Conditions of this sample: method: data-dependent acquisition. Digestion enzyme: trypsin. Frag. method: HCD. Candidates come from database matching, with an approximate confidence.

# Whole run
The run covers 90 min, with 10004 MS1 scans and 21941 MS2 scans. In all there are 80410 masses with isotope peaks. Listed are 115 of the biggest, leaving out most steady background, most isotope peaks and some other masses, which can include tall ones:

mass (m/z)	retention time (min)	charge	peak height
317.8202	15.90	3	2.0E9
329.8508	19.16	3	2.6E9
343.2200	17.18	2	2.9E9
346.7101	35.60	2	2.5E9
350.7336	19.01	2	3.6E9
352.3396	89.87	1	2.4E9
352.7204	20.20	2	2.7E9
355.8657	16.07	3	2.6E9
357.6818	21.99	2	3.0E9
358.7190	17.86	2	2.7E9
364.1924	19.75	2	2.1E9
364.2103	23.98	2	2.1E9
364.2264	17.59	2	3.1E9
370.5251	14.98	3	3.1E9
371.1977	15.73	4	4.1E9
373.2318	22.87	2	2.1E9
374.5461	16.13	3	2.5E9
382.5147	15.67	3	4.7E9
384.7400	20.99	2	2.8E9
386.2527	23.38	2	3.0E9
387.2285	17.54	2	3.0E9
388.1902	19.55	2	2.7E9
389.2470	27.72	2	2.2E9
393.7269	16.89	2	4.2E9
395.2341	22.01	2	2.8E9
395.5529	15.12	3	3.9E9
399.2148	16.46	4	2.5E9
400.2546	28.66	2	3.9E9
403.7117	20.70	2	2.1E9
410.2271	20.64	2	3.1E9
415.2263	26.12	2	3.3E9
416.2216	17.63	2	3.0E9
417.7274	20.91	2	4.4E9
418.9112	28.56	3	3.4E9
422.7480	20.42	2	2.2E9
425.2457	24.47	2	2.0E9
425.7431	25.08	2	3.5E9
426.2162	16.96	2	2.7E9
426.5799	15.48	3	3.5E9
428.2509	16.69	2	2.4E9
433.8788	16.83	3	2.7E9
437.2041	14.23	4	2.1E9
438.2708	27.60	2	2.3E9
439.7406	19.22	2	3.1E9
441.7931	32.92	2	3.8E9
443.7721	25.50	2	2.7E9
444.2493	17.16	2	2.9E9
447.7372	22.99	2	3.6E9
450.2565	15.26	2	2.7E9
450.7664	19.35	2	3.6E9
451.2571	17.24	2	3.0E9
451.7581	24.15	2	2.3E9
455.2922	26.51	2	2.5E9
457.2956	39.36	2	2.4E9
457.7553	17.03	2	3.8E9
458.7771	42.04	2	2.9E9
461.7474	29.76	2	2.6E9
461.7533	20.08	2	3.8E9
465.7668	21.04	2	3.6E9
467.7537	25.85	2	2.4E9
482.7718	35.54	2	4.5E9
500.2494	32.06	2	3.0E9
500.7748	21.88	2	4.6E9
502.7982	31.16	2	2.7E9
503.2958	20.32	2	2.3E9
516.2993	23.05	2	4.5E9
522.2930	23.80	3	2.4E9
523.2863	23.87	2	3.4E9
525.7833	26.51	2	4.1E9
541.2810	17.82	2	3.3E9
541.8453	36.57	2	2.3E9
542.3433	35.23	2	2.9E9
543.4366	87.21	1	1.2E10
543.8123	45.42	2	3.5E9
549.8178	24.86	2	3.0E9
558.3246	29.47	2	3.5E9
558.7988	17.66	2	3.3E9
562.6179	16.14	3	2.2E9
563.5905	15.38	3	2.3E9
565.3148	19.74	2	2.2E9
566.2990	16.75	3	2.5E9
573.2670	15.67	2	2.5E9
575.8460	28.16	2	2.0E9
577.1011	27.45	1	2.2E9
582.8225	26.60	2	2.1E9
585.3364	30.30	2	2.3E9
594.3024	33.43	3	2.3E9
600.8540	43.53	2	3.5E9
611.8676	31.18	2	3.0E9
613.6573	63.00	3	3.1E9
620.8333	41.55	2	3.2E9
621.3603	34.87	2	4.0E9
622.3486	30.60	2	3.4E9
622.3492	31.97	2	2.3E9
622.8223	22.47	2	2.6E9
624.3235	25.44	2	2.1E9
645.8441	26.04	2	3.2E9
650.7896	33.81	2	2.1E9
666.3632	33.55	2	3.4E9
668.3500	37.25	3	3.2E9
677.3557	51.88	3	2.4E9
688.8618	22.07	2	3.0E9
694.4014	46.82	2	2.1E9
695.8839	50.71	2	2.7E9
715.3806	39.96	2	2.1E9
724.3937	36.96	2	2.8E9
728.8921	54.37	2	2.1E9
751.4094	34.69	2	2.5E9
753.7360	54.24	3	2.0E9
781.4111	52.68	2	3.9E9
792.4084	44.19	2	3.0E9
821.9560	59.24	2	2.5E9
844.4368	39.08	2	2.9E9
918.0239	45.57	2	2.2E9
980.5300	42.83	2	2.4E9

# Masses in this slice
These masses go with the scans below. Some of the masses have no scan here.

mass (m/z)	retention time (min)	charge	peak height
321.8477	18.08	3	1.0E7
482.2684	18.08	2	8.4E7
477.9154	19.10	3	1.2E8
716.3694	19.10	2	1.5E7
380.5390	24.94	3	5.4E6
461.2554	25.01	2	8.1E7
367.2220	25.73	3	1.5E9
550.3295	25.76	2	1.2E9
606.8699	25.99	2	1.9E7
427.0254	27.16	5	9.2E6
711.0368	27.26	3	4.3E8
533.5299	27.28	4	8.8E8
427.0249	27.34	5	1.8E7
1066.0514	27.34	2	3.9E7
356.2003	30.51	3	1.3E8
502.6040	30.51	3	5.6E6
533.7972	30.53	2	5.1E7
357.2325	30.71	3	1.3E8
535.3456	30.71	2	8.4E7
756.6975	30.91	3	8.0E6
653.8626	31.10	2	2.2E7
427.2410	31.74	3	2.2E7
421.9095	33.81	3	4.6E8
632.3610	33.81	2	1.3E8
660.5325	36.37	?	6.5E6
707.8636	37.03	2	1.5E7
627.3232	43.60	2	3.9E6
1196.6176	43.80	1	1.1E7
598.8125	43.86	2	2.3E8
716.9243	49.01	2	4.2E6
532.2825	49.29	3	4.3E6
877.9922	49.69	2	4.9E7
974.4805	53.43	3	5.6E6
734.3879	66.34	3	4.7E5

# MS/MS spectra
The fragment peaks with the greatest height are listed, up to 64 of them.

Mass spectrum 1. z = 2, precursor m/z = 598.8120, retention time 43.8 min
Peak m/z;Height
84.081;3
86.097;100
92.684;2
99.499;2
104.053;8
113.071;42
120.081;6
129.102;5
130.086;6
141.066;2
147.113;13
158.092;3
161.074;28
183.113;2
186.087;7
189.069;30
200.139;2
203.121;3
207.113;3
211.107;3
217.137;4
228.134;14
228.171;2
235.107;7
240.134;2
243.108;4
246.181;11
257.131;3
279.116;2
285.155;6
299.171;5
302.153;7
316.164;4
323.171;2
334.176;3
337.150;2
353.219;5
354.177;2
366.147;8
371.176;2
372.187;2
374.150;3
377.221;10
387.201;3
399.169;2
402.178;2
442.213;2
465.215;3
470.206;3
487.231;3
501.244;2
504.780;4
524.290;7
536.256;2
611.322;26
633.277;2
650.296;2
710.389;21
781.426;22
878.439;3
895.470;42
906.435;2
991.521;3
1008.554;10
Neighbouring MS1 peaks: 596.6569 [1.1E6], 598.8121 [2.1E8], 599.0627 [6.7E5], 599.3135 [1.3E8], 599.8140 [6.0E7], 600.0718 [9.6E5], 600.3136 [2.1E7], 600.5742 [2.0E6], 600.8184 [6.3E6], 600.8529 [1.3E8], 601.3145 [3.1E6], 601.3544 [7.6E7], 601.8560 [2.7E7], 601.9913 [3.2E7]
Annotation: 147.113: y1, 246.181: y2, 377.221: y3, 524.290: y4, 611.322: y5, 710.389: y6, 781.426: y7, 895.470: y8, 1008.554: y9, 504.780: y9^2, 189.069: b2, 302.153: b3, 487.231: b5, 129.102: y1-H2O, 130.086: y1-NH3, 228.171: y2-H2O, 878.439: y8-NH3, 991.521: y9-NH3, 399.169: b4-NH3, 470.206: b5-NH3, 161.074: a2, 158.092: internal NA-CO, 186.087: internal NA, 200.139: internal IN-CO, 207.113: internal SF-CO, 228.134: internal IN, 235.107: internal SF, 279.116: internal FM, 285.155: internal NAV, 299.171: internal INA, 316.164: internal VSF-H2O, 334.176: internal VSF, 366.147: internal SFM, 372.187: internal NAVS, 465.215: internal VSFM, 84.081: K-NH3 immonium, 86.097: L/I immonium, 104.053: M immonium, 120.081: F immonium
Best match: GMINAVSFMVK (near certain, 99%)

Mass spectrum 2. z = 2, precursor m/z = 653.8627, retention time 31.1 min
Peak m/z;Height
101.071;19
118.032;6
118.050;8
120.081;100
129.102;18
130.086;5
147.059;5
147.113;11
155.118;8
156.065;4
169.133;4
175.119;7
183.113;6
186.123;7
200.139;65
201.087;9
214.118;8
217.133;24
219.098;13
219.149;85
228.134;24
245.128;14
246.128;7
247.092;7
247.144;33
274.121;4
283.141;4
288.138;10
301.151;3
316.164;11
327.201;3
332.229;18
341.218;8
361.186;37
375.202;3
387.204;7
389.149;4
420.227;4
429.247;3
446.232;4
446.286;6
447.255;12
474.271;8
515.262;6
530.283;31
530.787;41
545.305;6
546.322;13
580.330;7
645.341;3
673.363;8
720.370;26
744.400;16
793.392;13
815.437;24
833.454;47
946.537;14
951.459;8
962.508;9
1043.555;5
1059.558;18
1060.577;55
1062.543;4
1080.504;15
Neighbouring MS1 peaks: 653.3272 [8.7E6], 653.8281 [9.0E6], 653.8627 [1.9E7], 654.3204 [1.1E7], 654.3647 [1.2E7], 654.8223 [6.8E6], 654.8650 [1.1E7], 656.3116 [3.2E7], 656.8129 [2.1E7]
Annotation: none made
Best match: no peptide assigned

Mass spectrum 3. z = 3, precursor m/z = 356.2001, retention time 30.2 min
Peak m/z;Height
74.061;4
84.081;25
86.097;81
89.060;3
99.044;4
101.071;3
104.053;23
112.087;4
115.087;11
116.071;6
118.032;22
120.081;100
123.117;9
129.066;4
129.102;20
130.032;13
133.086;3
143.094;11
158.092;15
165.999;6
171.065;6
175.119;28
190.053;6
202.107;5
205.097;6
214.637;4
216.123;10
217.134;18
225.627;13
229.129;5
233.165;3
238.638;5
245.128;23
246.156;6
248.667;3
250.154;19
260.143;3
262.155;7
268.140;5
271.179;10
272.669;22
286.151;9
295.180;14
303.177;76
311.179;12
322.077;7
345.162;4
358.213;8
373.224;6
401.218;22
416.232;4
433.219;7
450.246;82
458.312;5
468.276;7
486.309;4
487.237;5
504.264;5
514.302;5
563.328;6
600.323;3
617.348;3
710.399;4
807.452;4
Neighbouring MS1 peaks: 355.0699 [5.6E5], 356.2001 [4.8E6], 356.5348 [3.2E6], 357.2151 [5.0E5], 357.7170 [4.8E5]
Annotation: 175.119: y1, 246.156: y2, 303.177: y3, 450.246: y4, 225.627: y4^2, 563.328: y5, 710.399: y6, 807.452: y7, 468.276: y8^2, 260.143: b2, 504.264: b4, 617.348: b5, 158.092: y1-NH3, 229.129: y2-NH3, 286.151: y3-NH3, 433.219: y4-NH3, 487.237: b4-NH3, 600.323: b5-NH3, 101.071: internal GA-CO, 129.066: internal GA, 205.097: internal FG, 217.134: internal PF-CO, 245.128: internal PF, 358.213: internal PFI, 373.224: internal KPF, 486.309: internal KPFI, 84.081: K-NH3 immonium, 86.097: L/I immonium, 104.053: M immonium, 112.087: R-NH3 immonium, 120.081: F immonium
Best match: MKPFIFGAR (near certain, 99%)

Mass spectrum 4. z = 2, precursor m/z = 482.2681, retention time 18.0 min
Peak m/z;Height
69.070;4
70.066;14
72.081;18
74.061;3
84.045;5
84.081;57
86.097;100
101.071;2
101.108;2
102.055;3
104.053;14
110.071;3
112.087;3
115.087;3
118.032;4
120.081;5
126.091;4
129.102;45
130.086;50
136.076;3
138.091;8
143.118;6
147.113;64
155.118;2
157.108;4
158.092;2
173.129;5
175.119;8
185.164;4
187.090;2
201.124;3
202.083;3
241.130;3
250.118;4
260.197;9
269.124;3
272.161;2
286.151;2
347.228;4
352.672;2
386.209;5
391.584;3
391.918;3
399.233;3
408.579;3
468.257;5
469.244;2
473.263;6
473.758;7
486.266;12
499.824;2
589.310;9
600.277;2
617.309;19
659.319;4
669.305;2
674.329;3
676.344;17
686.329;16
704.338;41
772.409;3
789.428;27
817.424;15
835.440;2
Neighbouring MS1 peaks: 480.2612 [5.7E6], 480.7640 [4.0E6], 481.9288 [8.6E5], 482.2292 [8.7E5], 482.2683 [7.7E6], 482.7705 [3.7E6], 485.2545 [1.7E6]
Annotation: 147.113: y1, 260.197: y2, 347.228: y3, 286.151: b2, 399.233: b3, 486.266: b4, 617.309: b5, 704.338: b6, 352.672: b6^2, 817.424: b7, 129.102: y1-H2O, 130.086: y1-NH3, 269.124: b2-NH3, 468.257: b4-H2O, 469.244: b4-NH3, 600.277: b5-NH3, 686.329: b6-H2O, 589.310: a5, 676.344: a6, 789.428: a7, 473.263: p-H2O^2, 473.758: p-NH3^2, 173.129: internal IS-CO, 201.124: internal IS, 84.045: E-H2O immonium, 84.081: K-NH3 immonium, 86.097: L/I immonium, 101.108: K immonium, 102.055: E immonium, 104.053: M immonium, 112.087: R-NH3 immonium
Best match: REISMSIK (near certain, 99%)

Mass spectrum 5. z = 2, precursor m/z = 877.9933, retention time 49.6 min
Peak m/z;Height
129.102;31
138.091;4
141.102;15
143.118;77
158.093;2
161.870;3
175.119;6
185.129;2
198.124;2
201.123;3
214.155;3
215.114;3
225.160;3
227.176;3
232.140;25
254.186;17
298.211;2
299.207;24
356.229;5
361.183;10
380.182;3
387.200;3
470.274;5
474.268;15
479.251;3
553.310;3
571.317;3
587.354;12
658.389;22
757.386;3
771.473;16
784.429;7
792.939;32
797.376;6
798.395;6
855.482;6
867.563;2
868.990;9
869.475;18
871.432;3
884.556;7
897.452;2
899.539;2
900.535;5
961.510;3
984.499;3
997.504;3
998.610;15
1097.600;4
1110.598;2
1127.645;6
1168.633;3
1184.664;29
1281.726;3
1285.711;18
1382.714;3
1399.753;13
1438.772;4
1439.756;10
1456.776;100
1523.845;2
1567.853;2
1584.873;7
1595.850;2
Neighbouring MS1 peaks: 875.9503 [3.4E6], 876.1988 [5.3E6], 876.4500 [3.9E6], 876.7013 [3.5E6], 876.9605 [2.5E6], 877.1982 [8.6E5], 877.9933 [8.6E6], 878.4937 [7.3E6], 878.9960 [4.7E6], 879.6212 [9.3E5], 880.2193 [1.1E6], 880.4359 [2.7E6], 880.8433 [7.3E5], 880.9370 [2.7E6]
Annotation: none made
Best match: no reliable match

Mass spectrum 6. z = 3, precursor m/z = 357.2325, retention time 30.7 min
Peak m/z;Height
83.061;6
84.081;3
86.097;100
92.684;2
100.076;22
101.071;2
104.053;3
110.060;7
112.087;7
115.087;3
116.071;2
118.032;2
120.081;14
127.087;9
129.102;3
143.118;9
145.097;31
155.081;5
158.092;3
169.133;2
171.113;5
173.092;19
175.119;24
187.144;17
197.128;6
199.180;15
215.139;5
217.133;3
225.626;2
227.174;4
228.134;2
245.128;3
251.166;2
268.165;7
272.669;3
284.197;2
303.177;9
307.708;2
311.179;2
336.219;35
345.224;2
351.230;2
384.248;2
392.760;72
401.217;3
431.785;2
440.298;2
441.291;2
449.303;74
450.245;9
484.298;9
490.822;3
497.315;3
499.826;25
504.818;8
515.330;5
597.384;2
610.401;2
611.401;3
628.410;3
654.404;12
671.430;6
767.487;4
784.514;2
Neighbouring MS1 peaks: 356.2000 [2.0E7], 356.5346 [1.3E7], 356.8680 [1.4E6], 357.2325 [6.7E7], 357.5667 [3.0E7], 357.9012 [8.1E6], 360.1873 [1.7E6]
Annotation: 175.119: y1, 251.166: y4^2, 307.708: y5^2, 671.430: y6, 336.219: y6^2, 784.514: y7, 392.760: y7^2, 449.303: y8^2, 499.826: y9^2, 173.092: b2, 158.092: y1-NH3, 484.298: y4-NH3, 597.384: y5-NH3, 654.404: y6-NH3, 767.487: y7-NH3, 384.248: y7-NH3^2, 490.822: y9-H2O^2, 155.081: b2-H2O, 268.165: b3-H2O, 145.097: a2, 351.230: p-H2O^3, 143.118: internal LG-CO, 171.113: internal LG, 187.144: internal TL-CO, 197.128: internal TL-H2O, 199.180: internal LL-CO, 215.139: internal TL, 227.174: internal LL, 228.134: internal GLG, 284.197: internal LLG, 440.298: internal LGLR, 86.097: L/I immonium, 112.087: R-NH3 immonium
Best match: ATLLGLGLRR (near certain, 99%)

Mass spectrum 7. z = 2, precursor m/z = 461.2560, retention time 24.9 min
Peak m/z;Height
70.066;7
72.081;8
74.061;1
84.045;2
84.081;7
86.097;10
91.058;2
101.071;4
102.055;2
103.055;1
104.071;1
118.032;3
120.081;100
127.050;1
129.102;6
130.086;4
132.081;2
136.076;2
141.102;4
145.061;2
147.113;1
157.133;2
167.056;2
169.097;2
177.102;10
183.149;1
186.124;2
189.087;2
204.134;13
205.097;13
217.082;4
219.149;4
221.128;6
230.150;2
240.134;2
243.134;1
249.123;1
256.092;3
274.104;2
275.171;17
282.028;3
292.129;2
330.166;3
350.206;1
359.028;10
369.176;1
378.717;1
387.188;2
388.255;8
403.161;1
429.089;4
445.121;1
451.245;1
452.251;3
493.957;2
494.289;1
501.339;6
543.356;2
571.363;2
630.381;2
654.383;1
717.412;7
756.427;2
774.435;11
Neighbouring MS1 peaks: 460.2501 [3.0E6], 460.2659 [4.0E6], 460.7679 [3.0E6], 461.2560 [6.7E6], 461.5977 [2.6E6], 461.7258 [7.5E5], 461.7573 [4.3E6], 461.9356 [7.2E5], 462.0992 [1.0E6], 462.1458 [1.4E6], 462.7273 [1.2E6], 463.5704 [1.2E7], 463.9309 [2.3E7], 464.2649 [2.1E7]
Annotation: none made
Best match: no peptide assigned

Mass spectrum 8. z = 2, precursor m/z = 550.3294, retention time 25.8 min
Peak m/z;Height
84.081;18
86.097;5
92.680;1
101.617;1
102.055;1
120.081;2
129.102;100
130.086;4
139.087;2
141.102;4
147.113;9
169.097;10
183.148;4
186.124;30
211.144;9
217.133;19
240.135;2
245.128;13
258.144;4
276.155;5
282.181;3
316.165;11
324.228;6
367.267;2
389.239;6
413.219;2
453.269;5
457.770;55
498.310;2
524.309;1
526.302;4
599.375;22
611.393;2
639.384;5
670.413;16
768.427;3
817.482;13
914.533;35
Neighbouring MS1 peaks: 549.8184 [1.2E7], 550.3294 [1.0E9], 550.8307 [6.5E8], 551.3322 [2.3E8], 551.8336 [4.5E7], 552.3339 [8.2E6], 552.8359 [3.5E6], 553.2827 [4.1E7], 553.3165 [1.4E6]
Annotation: 147.113: y1, 276.155: y2, 389.239: y3, 599.375: y5, 670.413: y6, 817.482: y7, 914.533: y8, 457.770: y8^2, 186.124: b2, 129.102: y1-H2O, 130.086: y1-NH3, 258.144: y2-H2O, 169.097: b2-NH3, 413.219: b4-NH3, 183.148: internal PL-CO, 211.144: internal PL, 217.133: internal PF-CO, 245.128: internal PF, 282.181: internal APL, 316.165: internal PFA, 324.228: internal PLL, 453.269: internal PLLE, 526.302: internal PFAPL, 639.384: internal PFAPLL, 84.081: K-NH3 immonium, 86.097: L/I immonium, 102.055: E immonium, 120.081: F immonium
Best match: GKPFAPLLEK (near certain, 99%)

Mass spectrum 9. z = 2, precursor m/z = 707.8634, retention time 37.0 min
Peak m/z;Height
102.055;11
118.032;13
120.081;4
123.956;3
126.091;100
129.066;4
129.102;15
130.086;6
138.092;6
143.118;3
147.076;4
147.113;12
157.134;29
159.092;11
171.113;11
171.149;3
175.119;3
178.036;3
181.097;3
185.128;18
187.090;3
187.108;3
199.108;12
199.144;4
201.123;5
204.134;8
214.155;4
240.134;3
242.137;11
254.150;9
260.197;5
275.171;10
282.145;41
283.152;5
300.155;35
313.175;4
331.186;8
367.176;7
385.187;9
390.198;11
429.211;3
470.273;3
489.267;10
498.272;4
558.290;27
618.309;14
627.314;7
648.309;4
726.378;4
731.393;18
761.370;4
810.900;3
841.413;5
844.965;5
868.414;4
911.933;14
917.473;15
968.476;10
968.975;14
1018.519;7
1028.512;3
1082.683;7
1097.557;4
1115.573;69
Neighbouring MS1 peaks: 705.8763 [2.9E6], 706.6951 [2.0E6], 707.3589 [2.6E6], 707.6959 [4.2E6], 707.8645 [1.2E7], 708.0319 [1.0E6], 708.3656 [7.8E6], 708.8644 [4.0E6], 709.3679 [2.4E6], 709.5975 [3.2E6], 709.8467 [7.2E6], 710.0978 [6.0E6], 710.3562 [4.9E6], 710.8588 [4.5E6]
Annotation: 147.113: y1, 204.134: y2, 275.171: y3, 390.198: y4, 489.267: y5, 618.309: y6, 731.393: y7, 917.473: y8, 1018.519: y9, 1115.573: y10, 558.290: y10^2, 300.155: b2, 129.102: y1-H2O, 130.086: y1-NH3, 187.108: y2-NH3, 1097.557: y10-H2O, 282.145: b2-H2O, 102.055: a1, 129.066: internal AG, 171.113: internal PT-CO, 181.097: internal PT-H2O, 199.108: internal PT, 367.176: internal PTW-H2O, 385.187: internal PTW, 429.211: internal WLE, 498.272: internal PTWL, 627.314: internal PTWLE, 726.378: internal PTWLEV, 126.091: K(ac)-NH3 immonium, 143.118: K(ac) immonium, 159.092: W immonium
Best match: EK(+42.01)PTWLEVDAGK (near certain, 98%)

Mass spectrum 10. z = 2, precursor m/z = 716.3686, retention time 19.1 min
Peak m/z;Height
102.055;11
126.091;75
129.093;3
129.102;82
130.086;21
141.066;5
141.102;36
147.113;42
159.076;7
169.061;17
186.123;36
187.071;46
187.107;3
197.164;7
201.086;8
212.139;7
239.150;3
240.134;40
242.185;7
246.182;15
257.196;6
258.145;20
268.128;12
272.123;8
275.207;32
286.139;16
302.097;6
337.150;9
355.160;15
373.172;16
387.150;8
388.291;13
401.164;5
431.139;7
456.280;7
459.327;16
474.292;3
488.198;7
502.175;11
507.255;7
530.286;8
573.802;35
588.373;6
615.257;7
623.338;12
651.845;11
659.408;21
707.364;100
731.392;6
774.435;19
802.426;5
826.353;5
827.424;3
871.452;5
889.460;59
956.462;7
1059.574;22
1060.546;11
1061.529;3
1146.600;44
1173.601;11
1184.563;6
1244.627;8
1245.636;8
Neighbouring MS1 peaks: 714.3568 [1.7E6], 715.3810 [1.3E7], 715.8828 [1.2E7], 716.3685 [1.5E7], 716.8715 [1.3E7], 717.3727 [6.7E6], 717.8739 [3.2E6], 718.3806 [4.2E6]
Annotation: 147.113: y1, 275.207: y2, 388.291: y3, 459.327: y4, 588.373: y5, 659.408: y6, 774.435: y7, 889.460: y8, 1059.574: y9, 530.286: y9^2, 1146.600: y10, 573.802: y10^2, 623.338: y11^2, 651.845: y12^2, 187.071: b2, 286.139: b3, 373.172: b4, 129.102: y1-H2O, 130.086: y1-NH3, 257.196: y2-H2O, 871.452: y8-H2O, 169.061: b2-H2O, 268.128: b3-H2O, 355.160: b4-H2O, 826.353: b8-H2O, 102.055: a1, 159.076: a2, 258.145: a3, 707.364: p-H2O^2, 187.107: internal VS, 201.086: internal AE, 242.185: internal LK, 272.123: internal AEA, 302.097: internal DDA, 387.150: internal DAEA, 401.164: internal K(+42.01)DD, 431.139: internal DDAE, 488.198: internal SK(+42.01)DD, 126.091: K(ac)-NH3 immonium
Best match: EGVSK(+42.01)DDAEALKK (very likely, 90%)

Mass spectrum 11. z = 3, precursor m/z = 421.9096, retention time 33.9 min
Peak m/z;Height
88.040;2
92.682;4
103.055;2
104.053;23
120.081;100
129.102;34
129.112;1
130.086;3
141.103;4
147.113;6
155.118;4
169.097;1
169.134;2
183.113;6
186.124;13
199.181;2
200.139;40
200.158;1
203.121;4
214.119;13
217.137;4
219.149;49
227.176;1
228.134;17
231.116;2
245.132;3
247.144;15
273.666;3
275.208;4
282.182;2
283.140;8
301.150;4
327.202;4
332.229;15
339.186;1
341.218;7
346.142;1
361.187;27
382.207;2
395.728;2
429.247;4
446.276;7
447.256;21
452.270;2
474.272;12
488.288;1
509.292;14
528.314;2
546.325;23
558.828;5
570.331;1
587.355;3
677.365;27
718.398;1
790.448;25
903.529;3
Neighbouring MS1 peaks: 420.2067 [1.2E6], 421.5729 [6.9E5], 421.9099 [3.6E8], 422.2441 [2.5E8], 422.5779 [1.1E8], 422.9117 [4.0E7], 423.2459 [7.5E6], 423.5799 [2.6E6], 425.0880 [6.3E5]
Annotation: 147.113: y1, 275.208: y2, 332.229: y3, 447.256: y4, 546.325: y5, 273.666: y5^2, 677.365: y6, 339.186: y6^2, 790.448: y7, 395.728: y7^2, 903.529: y8, 452.270: y8^2, 509.292: y9^2, 558.828: y10^2, 247.144: b2, 361.187: b3, 474.272: b4, 587.355: b5, 718.398: b6, 129.102: y1-H2O, 130.086: y1-NH3, 429.247: y4-H2O, 528.314: y5-H2O, 570.331: b5-NH3, 219.149: a2, 446.276: a4, 186.124: internal GK, 199.181: internal IL-CO, 200.139: internal NI-CO, 203.121: internal MV-CO, 214.119: internal VN, 217.137: internal LM-CO, 227.176: internal IL, 228.134: internal NI, 231.116: internal MV, 245.132: internal LM, 301.150: internal DGK, 327.202: internal VNI, 341.218: internal NIL, 346.142: internal MVD, 88.040: D immonium, 104.053: M immonium, 120.081: F immonium
Best match: FVNILMVDGKK (near certain, 99%)

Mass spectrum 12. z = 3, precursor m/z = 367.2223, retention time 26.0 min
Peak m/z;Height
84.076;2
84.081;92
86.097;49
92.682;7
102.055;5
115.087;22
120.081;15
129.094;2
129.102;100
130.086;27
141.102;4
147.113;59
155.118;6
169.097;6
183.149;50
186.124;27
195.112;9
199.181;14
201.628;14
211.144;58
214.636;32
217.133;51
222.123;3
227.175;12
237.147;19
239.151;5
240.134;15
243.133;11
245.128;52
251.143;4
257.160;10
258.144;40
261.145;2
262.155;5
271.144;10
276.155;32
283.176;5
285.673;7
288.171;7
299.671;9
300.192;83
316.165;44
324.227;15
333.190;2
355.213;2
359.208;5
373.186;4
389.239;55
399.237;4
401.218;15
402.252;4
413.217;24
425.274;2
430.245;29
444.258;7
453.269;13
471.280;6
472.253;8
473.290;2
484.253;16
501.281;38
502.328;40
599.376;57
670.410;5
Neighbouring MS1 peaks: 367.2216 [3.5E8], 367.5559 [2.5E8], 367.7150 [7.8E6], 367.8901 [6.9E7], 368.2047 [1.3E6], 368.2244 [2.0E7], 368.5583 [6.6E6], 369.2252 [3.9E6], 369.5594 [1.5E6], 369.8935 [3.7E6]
The same neutral mass as scan 8, in a different charge state and at about the same time. The peaks in common include scan 8's b2, y1, y2, y3, y5 and y6.
Annotation: 147.113: y1, 276.155: y2, 389.239: y3, 502.328: y4, 599.376: y5, 300.192: y5^2, 670.410: y6, 186.124: b2, 283.176: b3, 430.245: b4, 501.281: b5, 251.143: b5^2, 299.671: b6^2, 129.102: y1-H2O, 130.086: y1-NH3, 258.144: y2-H2O, 169.097: b2-NH3, 413.217: b4-NH3, 484.253: b5-NH3, 402.252: a4, 473.290: a5, 183.149: internal PL-CO, 199.181: internal LL-CO, 211.144: internal PL, 217.133: internal PF-CO, 227.175: internal LL, 243.133: internal LE, 245.128: internal PF, 316.165: internal PFA, 324.227: internal PLL, 444.258: internal KPFA, 453.269: internal PLLE, 84.081: K-NH3 immonium, 86.097: L/I immonium, 102.055: E immonium, 120.081: F immonium
Best match: GKPFAPLLEK (near certain, 99%)

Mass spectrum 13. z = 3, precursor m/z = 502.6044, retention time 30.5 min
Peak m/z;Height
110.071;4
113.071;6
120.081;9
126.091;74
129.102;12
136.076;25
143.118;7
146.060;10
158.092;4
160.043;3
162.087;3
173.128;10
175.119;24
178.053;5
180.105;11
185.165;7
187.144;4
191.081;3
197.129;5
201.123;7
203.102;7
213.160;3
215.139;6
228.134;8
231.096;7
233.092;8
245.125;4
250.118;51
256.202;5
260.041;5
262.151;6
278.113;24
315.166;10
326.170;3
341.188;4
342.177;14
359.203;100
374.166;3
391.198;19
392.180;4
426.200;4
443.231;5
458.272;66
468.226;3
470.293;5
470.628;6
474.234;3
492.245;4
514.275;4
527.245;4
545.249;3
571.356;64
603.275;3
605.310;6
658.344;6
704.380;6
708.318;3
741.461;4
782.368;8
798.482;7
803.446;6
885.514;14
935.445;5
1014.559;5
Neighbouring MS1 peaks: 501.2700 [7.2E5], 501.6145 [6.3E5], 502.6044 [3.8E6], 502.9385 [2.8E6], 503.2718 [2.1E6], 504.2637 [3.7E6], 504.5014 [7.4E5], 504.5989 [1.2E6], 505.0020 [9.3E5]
Annotation: 175.119: y1, 262.151: y2, 359.203: y3, 180.105: y3^2, 458.272: y4, 571.356: y5, 741.461: y6, 798.482: y7, 885.514: y8, 1014.559: y9, 278.113: b2, 391.198: b3, 492.245: b4, 708.318: b6, 935.445: b8, 468.226: b8^2, 158.092: y1-NH3, 245.125: y2-NH3, 342.177: y3-NH3, 474.234: b4-H2O, 603.275: b5-H2O, 250.118: a2, 185.165: internal IV-CO, 187.144: internal IT-CO, 197.129: internal VP, 203.102: internal TE-CO, 213.160: internal IV, 215.139: internal IT, 228.134: internal GK(+42.01), 231.096: internal TE, 315.166: internal SGK(+42.01), 126.091: K(ac)-NH3 immonium, 136.076: Y immonium, 143.118: K(ac) immonium
Best match: NYITESGK(+42.01)IVPSR (very likely, 90%)

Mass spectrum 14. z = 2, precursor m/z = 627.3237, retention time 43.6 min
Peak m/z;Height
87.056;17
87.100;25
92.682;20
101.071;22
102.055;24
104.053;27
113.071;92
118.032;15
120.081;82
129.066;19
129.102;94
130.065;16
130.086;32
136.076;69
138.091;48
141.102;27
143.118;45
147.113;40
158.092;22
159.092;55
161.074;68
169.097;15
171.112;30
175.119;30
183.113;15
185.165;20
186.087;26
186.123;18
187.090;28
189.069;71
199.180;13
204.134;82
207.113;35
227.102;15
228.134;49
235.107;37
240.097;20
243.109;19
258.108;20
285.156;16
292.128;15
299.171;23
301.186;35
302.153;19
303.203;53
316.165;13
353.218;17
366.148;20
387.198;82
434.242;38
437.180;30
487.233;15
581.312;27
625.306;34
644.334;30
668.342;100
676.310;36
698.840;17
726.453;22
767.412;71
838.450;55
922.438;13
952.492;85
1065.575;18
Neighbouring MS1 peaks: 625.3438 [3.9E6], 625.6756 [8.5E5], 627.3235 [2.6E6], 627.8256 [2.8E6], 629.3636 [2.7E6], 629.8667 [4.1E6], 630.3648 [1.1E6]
Annotation: 147.113: y1, 434.242: y3, 581.312: y4, 668.342: y5, 767.412: y6, 838.450: y7, 952.492: y8, 1065.575: y9, 189.069: b2, 302.153: b3, 487.233: b5, 129.102: y1-H2O, 130.086: y1-NH3, 161.074: a2, 285.156: internal NAV, 299.171: internal INA, 87.056: N immonium, 104.053: M immonium, 120.081: F immonium
Best match: GMINAVSFM(+57.02)VK (long shot, 30%); or GMINAVSFMVK(+57.02) (long shot, 10%)

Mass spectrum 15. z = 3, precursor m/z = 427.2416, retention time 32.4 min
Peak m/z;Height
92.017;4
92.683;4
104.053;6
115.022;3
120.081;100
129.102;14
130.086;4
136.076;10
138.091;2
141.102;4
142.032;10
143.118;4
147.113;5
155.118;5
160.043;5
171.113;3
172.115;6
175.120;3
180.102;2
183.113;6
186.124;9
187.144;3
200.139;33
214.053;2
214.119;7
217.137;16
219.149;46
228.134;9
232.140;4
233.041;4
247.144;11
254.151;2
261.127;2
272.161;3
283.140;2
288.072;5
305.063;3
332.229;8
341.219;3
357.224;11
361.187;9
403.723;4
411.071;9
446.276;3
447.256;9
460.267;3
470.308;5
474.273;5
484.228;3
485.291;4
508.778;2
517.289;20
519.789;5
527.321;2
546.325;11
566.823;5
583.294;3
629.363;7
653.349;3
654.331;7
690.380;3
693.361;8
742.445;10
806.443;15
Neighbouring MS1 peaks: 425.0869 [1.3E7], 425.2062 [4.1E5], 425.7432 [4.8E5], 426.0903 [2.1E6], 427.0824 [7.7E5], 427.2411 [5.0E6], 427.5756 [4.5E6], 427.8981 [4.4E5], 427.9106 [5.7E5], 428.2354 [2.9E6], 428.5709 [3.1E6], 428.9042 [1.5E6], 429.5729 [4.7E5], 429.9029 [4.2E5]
Relative to scan 11, this peptide measures about 16.00 Da heavier. Shared peaks include scan 11's b2, b3, b4, y1, y3, y4 and y5. Moved by the same mass, divided by the ion's charge: scan 11's y6 to 693.361, y7 to 806.443, y7^2 to 403.723, y8^2 to 460.267, y9^2 to 517.289.
Annotation: 147.113: y1, 332.229: y3, 447.256: y4, 546.325: y5, 693.361: y6, 806.443: y7, 403.723: y7^2, 460.267: y8^2, 517.289: y9^2, 566.823: y10^2, 247.144: b2, 361.187: b3, 474.273: b4, 129.102: y1-H2O, 130.086: y1-NH3, 629.363: y6-CH4SO, 742.445: y7-CH4SO, 485.291: y9-CH4SO^2, 508.778: y9-NH3^2, 219.149: a2, 446.276: a4, 186.124: internal GK, 200.139: internal NI-CO, 214.119: internal VN, 228.134: internal NI, 261.127: internal LM(+15.99), 341.219: internal NIL, 104.053: M immonium, 120.081: F immonium
Best match: FVNILM(+15.99)VDGKK (near certain, 99%)

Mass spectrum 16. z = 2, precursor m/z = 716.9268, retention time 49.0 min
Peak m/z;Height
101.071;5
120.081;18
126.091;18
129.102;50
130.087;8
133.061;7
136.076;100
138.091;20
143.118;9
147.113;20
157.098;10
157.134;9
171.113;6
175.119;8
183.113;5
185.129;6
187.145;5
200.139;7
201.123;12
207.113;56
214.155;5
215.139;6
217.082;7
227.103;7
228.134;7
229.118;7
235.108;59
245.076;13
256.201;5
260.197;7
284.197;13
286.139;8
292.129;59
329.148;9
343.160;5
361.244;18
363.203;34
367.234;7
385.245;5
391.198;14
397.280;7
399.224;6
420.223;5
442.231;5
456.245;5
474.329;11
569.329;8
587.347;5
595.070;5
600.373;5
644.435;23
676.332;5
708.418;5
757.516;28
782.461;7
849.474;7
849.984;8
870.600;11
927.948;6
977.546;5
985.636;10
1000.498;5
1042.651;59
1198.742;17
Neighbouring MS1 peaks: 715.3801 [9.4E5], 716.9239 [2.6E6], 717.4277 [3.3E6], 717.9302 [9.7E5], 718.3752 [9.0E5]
Annotation: 147.113: y1, 260.197: y2, 361.244: y3, 474.329: y4, 644.435: y5, 757.516: y6, 870.600: y7, 985.636: y8, 1042.651: y9, 1198.742: y11, 235.108: b2, 292.129: b3, 391.198: b4, 676.332: b7, 129.102: y1-H2O, 130.087: y1-NH3, 207.113: a2, 363.203: a4, 157.098: internal GV, 187.145: internal IT-CO, 201.123: internal DI-CO, 215.139: internal IT, 228.134: internal AGV, 229.118: internal DI, 256.201: internal IK(+42.01)-CO, 284.197: internal IK(+42.01), 286.139: internal GDI, 329.148: internal GVGD, 367.234: internal K(+42.01)IT-H2O, 385.245: internal K(+42.01)IT, 397.280: internal IIK(+42.01), 399.224: internal GDII, 126.091: K(ac)-NH3 immonium, 136.076: Y immonium, 143.118: K(ac) immonium
Best match: YAGVGDIIK(+42.01)ITIK (very likely, 90%)

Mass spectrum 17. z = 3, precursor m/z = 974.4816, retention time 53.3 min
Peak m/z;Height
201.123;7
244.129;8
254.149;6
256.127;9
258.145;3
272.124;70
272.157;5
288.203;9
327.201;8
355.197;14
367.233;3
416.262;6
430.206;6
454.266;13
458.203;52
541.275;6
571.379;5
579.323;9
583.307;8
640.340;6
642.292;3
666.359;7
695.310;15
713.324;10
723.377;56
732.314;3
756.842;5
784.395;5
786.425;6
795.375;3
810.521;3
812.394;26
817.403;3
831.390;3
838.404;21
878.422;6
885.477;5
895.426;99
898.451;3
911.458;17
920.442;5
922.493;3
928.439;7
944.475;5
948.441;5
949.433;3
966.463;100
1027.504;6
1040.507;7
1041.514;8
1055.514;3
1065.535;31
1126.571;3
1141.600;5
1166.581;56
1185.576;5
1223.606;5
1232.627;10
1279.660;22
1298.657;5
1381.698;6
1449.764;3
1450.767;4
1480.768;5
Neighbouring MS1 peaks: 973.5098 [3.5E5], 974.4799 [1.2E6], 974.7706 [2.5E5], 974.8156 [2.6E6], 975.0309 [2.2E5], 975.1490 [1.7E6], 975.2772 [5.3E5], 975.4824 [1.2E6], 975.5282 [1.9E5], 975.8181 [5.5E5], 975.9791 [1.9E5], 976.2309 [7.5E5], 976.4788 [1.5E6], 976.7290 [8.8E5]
Annotation: 288.203: y2, 416.262: y3, 579.323: y4, 666.359: y5, 723.377: y6, 838.404: y7, 895.426: y8, 966.463: y9, 1065.535: y10, 1166.581: y11, 1279.660: y12, 640.340: y12^2, 1449.764: y14, 1055.514: y22^2, 1232.627: y26^2, 272.124: b2, 458.203: b3, 642.292: b5, 713.324: b6, 812.394: b7, 911.458: b8, 1040.507: b9, 949.433: y9-NH3, 1223.606: y26-H2O^2, 695.310: b6-H2O, 244.129: a2, 430.206: a3, 784.395: a7, 201.123: internal TV, 256.127: internal PSA, 258.145: internal SAV, 355.197: internal PSAV, 454.266: internal PSAVV, 583.307: internal PSAVVE, 1041.514: b9 iso1, 1450.767: y14 iso1
Best match: (+57.02)-VDWPSAVVEGGSSGSGLLTVAGDGSYQLR (likely, 70%)

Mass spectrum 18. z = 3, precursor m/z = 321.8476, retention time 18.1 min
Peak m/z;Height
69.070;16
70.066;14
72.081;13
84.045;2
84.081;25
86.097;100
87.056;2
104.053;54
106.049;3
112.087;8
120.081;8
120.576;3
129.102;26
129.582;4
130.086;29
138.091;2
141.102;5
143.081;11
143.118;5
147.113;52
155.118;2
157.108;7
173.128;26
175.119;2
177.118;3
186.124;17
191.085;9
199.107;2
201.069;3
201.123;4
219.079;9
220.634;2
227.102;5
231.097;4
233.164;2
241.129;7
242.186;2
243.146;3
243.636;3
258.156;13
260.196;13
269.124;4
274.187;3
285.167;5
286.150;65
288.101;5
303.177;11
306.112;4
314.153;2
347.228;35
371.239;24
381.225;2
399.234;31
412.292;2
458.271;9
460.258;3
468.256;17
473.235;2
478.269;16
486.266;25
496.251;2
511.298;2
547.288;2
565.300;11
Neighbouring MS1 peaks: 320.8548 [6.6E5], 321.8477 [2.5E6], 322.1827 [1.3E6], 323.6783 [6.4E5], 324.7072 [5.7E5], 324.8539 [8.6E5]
Same neutral mass as scan 4, at another charge and at about the same time. Shared peaks include that scan's b2, b3, b4, y1, y2 and y3.
Annotation: 147.113: y1, 260.196: y2, 347.228: y3, 478.269: y4, 565.300: y5, 286.150: b2, 399.234: b3, 486.266: b4, 243.636: b4^2, 129.102: y1-H2O, 130.086: y1-NH3, 242.186: y2-H2O, 460.258: y4-H2O, 547.288: y5-H2O, 269.124: b2-NH3, 381.225: b3-H2O, 468.256: b4-H2O, 258.156: a2, 371.239: a3, 458.271: a4, 173.128: internal IS-CO, 191.085: internal SM-CO, 201.069: internal SM-H2O, 201.123: internal IS, 219.079: internal SM, 288.101: internal SMS-H2O, 306.112: internal SMS, 84.045: E-H2O immonium, 84.081: K-NH3 immonium, 86.097: L/I immonium, 104.053: M immonium, 112.087: R-NH3 immonium
Best match: REISMSIK (near certain, 99%)

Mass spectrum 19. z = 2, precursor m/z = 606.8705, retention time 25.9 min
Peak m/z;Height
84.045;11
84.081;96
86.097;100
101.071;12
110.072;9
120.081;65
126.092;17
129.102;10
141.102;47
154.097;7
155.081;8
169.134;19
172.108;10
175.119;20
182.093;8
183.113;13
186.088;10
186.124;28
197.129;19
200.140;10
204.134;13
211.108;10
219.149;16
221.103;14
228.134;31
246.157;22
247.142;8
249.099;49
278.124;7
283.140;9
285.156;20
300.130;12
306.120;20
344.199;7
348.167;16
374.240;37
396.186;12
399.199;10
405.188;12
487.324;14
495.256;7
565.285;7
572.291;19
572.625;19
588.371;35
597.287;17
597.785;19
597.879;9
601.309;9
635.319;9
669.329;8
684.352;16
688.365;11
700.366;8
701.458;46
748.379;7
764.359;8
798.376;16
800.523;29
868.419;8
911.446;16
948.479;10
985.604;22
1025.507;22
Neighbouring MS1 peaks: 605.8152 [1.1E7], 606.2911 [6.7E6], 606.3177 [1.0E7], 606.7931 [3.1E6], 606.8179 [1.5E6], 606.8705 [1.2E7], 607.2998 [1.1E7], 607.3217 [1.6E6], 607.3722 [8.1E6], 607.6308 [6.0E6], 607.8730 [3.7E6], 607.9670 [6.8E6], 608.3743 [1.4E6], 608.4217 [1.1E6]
Annotation: 204.134: y2, 374.240: y3, 487.324: y4, 588.371: y5, 701.458: y6, 800.523: y7, 985.604: y9, 228.134: b2, 285.156: b3, 129.102: y1-H2O, 186.124: y2-H2O, 211.108: b2-NH3, 396.186: b4-NH3, 495.256: b5-NH3, 200.140: a2, 300.130: internal NGQ, 399.199: internal NGQV, 84.045: Q-NH3 immonium, 84.081: K-NH3 immonium, 86.097: L/I immonium, 101.071: Q immonium, 126.092: K(ac)-NH3 immonium
Best match: INGQVITIK(+42.01)GK (very likely, 90%)

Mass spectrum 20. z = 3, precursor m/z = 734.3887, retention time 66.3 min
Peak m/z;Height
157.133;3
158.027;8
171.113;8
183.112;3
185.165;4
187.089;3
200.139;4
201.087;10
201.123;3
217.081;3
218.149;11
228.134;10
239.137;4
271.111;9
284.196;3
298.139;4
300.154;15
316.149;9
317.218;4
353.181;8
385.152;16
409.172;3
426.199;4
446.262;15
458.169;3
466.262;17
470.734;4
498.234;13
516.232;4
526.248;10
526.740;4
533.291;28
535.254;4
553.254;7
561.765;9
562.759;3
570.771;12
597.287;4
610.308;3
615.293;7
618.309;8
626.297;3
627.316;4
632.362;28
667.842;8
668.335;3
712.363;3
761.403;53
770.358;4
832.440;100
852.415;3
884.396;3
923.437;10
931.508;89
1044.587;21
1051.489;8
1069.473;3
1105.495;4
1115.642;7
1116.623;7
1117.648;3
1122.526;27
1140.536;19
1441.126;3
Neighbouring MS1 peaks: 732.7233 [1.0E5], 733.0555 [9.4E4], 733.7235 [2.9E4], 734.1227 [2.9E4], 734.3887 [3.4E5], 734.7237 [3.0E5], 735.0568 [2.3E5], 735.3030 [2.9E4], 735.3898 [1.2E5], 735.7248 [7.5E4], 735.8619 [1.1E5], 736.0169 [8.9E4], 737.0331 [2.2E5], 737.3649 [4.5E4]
Annotation: 218.149: y2, 317.218: y3, 446.262: y4, 533.291: y5, 632.362: y6, 761.403: y7, 832.440: y8, 931.508: y9, 466.262: y9^2, 1044.587: y10, 200.139: y2-H2O, 201.123: y2-NH3, 171.113: internal VA, 201.087: internal AE, 217.081: internal SE, 284.196: internal AIV, 298.139: internal EVS-H2O, 300.154: internal ALN(+0.98), 316.149: internal EVS
Best match: MALN(+0.98)LQDK(+42.01)QAIVAEVSEVAK picked at isotope +1 (toss-up, 60%); or MALNLQ(+0.98)DK(+42.01)QAIVAEVSEVAK picked at isotope +1 (long shot, 15%); or MALNLQDK(+42.01)Q(+0.98)AIVAEVSEVAK picked at isotope +1 (long shot, 10%)

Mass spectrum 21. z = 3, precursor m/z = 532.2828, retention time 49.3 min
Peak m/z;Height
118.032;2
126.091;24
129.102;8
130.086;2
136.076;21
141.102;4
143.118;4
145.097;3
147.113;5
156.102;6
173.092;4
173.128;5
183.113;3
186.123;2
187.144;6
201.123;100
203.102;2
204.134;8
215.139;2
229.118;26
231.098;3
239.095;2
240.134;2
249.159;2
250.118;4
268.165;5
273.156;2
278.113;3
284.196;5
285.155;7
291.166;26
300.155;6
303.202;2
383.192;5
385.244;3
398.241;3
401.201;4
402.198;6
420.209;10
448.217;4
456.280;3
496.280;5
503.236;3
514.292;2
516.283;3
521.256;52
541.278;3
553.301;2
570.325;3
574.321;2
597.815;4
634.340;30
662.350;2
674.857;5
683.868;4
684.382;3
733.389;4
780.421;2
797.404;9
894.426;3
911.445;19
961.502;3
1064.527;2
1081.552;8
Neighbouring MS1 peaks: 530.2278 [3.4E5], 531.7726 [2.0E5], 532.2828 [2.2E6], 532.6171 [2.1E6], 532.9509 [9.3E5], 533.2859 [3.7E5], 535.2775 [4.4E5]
Annotation: 147.113: y1, 204.134: y2, 291.166: y3, 420.209: y4, 521.256: y5, 634.340: y6, 797.404: y7, 911.445: y8, 1081.552: y9, 541.278: y9^2, 597.815: y10^2, 683.868: y12^2, 229.118: b2, 300.155: b3, 401.201: b4, 514.292: b5, 961.502: b8, 129.102: y1-H2O, 130.086: y1-NH3, 186.123: y2-H2O, 273.156: y3-H2O, 402.198: y4-H2O, 894.426: y8-NH3, 1064.527: y9-NH3, 674.857: y12-H2O^2, 383.192: b4-H2O, 496.280: b5-H2O, 780.421: b7-H2O, 201.123: a2, 145.097: internal AT-CO, 173.092: internal AT, 187.144: internal TL-CO, 203.102: internal TE-CO, 215.139: internal TL, 231.098: internal TE, 250.118: internal NY-CO, 278.113: internal NY, 284.196: internal LK(+42.01), 285.155: internal K(+42.01)N, 385.244: internal TLK(+42.01), 398.241: internal LK(+42.01)N, 448.217: internal K(+42.01)NY, 456.280: internal ATLK(+42.01), 126.091: K(ac)-NH3 immonium, 136.076: Y immonium, 143.118: K(ac) immonium
Best match: DIATLK(+42.01)NYITESGK (very likely, 90%)

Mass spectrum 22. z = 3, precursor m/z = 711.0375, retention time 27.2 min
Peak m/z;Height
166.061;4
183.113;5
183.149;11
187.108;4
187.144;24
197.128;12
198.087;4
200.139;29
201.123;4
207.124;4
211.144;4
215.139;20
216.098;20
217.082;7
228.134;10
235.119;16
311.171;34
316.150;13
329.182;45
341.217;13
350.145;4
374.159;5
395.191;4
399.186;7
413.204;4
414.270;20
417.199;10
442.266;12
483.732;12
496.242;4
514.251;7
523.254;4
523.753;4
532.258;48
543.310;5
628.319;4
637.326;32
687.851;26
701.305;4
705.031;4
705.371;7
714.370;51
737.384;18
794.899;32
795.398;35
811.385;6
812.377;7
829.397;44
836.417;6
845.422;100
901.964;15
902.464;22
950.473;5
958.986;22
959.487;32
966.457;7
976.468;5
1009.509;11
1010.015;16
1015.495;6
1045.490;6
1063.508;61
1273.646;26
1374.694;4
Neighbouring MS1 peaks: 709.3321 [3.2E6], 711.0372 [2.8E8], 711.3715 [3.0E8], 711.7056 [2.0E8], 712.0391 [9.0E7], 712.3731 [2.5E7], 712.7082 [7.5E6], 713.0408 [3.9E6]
Annotation: 341.217: y3, 714.370: y6, 829.397: y7, 966.457: y8, 483.732: y8^2, 1063.508: y9, 532.258: y9^2, 1273.646: y11, 637.326: y11^2, 1374.694: y12, 687.851: y12^2, 737.384: y13^2, 794.899: y14^2, 845.422: y15^2, 901.964: y16^2, 958.986: y17^2, 1009.509: y18^2, 215.139: b2, 329.182: b3, 442.266: b4, 543.310: b5, 812.377: y7-NH3, 836.417: y15-H2O^2, 950.473: y17-NH3^2, 197.128: b2-H2O, 311.171: b3-H2O, 187.144: a2, 414.270: a4, 705.031: p-H2O^3, 183.113: internal VT-H2O, 183.149: internal PI-CO, 198.087: internal TN-H2O, 200.139: internal NI-CO, 201.123: internal VT, 207.124: internal PH-CO, 211.144: internal PI, 216.098: internal TN, 217.082: internal TD, 228.134: internal NI, 235.119: internal PH, 316.150: internal TDV, 350.145: internal PHN(+0.98), 374.159: internal GC(+57.02)R, 413.204: internal DVTP, 417.199: internal TDVT, 705.371: p-H2O^3 iso1, 795.398: y14^2 iso1, 902.464: y16^2 iso1, 959.487: y17^2 iso1, 1010.015: y18^2 iso1
Best match: ITNITDVTPIPHN(+0.98)GC(+57.02)RPPK (near certain, 99%)

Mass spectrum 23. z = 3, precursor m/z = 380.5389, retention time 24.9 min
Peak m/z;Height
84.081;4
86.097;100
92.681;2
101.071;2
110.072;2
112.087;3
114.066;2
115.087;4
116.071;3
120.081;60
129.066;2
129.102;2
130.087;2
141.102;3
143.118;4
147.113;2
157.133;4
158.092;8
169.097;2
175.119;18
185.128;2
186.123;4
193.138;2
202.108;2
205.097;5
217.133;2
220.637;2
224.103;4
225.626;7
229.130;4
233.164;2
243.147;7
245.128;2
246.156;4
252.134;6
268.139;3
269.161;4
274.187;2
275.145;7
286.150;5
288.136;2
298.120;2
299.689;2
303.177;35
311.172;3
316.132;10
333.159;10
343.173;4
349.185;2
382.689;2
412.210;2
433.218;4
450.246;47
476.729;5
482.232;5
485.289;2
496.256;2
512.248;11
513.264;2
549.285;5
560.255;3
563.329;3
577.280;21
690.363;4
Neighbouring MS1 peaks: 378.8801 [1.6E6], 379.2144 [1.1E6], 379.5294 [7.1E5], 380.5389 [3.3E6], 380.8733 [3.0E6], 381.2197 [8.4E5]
Annotation: 175.119: y1, 246.156: y2, 303.177: y3, 450.246: y4, 225.626: y4^2, 563.329: y5, 333.159: b2, 577.280: b4, 690.363: b5, 158.092: y1-NH3, 229.130: y2-NH3, 286.150: y3-NH3, 433.218: y4-NH3, 269.161: b2-CH4SO, 316.132: b2-NH3, 560.255: b4-NH3, 549.285: a4, 101.071: internal GA-CO, 129.066: internal GA, 205.097: internal FG, 217.133: internal PF-CO, 245.128: internal PF, 86.097: L/I immonium, 112.087: R-NH3 immonium, 120.081: F immonium
Best match: M(+15.99)K(+57.02)PFIFGAR (long shot, 35%); or (+57.02)-M(+15.99)KPFIFGAR (long shot, 35%)

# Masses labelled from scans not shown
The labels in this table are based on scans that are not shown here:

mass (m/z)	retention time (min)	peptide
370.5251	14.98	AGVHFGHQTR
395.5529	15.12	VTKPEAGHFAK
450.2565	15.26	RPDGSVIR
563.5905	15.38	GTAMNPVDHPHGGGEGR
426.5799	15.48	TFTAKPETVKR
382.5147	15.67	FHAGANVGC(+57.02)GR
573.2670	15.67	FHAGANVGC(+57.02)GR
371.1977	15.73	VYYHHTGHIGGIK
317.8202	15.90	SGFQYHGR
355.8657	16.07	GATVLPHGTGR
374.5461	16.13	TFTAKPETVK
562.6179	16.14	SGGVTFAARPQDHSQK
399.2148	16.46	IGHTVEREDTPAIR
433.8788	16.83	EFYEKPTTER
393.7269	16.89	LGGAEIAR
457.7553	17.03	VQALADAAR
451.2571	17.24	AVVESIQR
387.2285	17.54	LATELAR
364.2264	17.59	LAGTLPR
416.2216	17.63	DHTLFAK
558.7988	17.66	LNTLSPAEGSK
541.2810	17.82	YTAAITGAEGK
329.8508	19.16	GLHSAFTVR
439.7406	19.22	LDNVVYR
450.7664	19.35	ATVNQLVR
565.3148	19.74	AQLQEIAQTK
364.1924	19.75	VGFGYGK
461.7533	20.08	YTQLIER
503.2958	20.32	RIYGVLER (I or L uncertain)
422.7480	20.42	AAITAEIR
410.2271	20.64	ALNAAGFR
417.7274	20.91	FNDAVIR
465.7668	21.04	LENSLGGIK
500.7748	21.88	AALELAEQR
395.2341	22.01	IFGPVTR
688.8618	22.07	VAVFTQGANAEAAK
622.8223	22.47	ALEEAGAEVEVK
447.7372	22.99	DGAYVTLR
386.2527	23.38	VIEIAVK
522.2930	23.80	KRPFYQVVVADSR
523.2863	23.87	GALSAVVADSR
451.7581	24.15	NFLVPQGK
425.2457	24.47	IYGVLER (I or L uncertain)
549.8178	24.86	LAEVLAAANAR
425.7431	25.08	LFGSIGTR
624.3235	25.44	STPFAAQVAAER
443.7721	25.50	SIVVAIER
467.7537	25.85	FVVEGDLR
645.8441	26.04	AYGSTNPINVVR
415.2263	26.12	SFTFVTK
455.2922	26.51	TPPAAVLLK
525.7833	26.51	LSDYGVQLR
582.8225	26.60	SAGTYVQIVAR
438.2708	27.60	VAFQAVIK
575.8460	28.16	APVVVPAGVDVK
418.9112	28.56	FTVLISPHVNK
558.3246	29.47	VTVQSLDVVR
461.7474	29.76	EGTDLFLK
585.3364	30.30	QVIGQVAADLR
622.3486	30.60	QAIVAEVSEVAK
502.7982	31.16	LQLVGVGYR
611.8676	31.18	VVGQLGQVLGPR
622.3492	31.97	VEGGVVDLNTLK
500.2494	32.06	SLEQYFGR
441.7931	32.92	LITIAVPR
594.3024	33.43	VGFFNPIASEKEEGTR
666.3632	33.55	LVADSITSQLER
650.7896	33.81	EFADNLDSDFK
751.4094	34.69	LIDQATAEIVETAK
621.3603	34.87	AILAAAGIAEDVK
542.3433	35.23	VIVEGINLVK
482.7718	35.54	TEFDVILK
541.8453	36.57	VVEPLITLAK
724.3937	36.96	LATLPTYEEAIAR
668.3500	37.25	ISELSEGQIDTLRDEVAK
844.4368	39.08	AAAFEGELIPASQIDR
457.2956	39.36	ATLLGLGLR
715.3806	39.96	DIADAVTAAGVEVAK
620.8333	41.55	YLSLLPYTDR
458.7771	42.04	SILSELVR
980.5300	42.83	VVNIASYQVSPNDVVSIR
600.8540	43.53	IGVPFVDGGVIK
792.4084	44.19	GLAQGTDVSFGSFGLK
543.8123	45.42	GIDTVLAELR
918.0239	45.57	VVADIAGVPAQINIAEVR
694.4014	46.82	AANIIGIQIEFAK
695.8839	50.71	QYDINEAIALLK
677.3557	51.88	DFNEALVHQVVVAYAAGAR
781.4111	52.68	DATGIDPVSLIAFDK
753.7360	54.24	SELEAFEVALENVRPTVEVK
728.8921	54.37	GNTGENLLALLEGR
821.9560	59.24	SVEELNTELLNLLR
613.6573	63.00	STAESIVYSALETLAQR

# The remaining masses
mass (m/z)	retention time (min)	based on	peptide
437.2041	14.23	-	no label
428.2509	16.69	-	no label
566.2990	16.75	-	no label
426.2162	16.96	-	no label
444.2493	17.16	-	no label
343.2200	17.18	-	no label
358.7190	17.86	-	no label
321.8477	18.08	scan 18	REISMSIK
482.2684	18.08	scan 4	REISMSIK
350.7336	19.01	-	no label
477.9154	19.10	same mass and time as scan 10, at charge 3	EGVSK(+42.01)DDAEALKK
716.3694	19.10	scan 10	EGVSK(+42.01)DDAEALKK
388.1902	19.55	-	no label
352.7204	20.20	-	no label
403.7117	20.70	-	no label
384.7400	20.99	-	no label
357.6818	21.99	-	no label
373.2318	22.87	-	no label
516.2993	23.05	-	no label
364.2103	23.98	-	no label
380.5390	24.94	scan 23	M(+15.99)K(+57.02)PFIFGAR (only a guess)
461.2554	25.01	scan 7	no label
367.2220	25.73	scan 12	GKPFAPLLEK
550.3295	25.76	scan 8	GKPFAPLLEK
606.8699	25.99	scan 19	INGQVITIK(+42.01)GK
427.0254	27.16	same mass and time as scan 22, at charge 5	ITNITDVTPIPHN(+0.98)GC(+57.02)RPPK
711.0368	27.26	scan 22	ITNITDVTPIPHN(+0.98)GC(+57.02)RPPK
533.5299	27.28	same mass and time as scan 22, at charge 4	ITNITDVTPIPHN(+0.98)GC(+57.02)RPPK
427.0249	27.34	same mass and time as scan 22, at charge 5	ITNITDVTPIPHN(+0.98)GC(+57.02)RPPK
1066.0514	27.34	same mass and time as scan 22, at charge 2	ITNITDVTPIPHN(+0.98)GC(+57.02)RPPK
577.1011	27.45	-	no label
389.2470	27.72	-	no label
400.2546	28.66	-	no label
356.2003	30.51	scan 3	MKPFIFGAR
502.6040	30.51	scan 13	NYITESGK(+42.01)IVPSR
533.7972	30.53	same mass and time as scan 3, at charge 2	MKPFIFGAR
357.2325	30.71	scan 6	ATLLGLGLRR
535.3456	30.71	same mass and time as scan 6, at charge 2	ATLLGLGLRR
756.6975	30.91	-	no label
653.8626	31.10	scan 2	no label
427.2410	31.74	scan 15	FVNILM(+15.99)VDGKK
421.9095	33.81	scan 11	FVNILMVDGKK
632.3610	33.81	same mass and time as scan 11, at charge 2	FVNILMVDGKK
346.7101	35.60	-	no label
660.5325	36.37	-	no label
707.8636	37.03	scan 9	EK(+42.01)PTWLEVDAGK
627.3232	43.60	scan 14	GMINAVSFM(+57.02)VK (only a guess)
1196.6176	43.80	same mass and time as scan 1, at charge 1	GMINAVSFMVK
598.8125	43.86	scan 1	GMINAVSFMVK
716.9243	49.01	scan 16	YAGVGDIIK(+42.01)ITIK
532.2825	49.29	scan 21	DIATLK(+42.01)NYITESGK
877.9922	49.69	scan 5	no label
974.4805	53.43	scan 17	(+57.02)-VDWPSAVVEGGSSGSGLLTVAGDGSYQLR (uncertain)
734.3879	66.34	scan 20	MALN(+0.98)LQDK(+42.01)QAIVAEVSEVAK picked at isotope +1 (uncertain)
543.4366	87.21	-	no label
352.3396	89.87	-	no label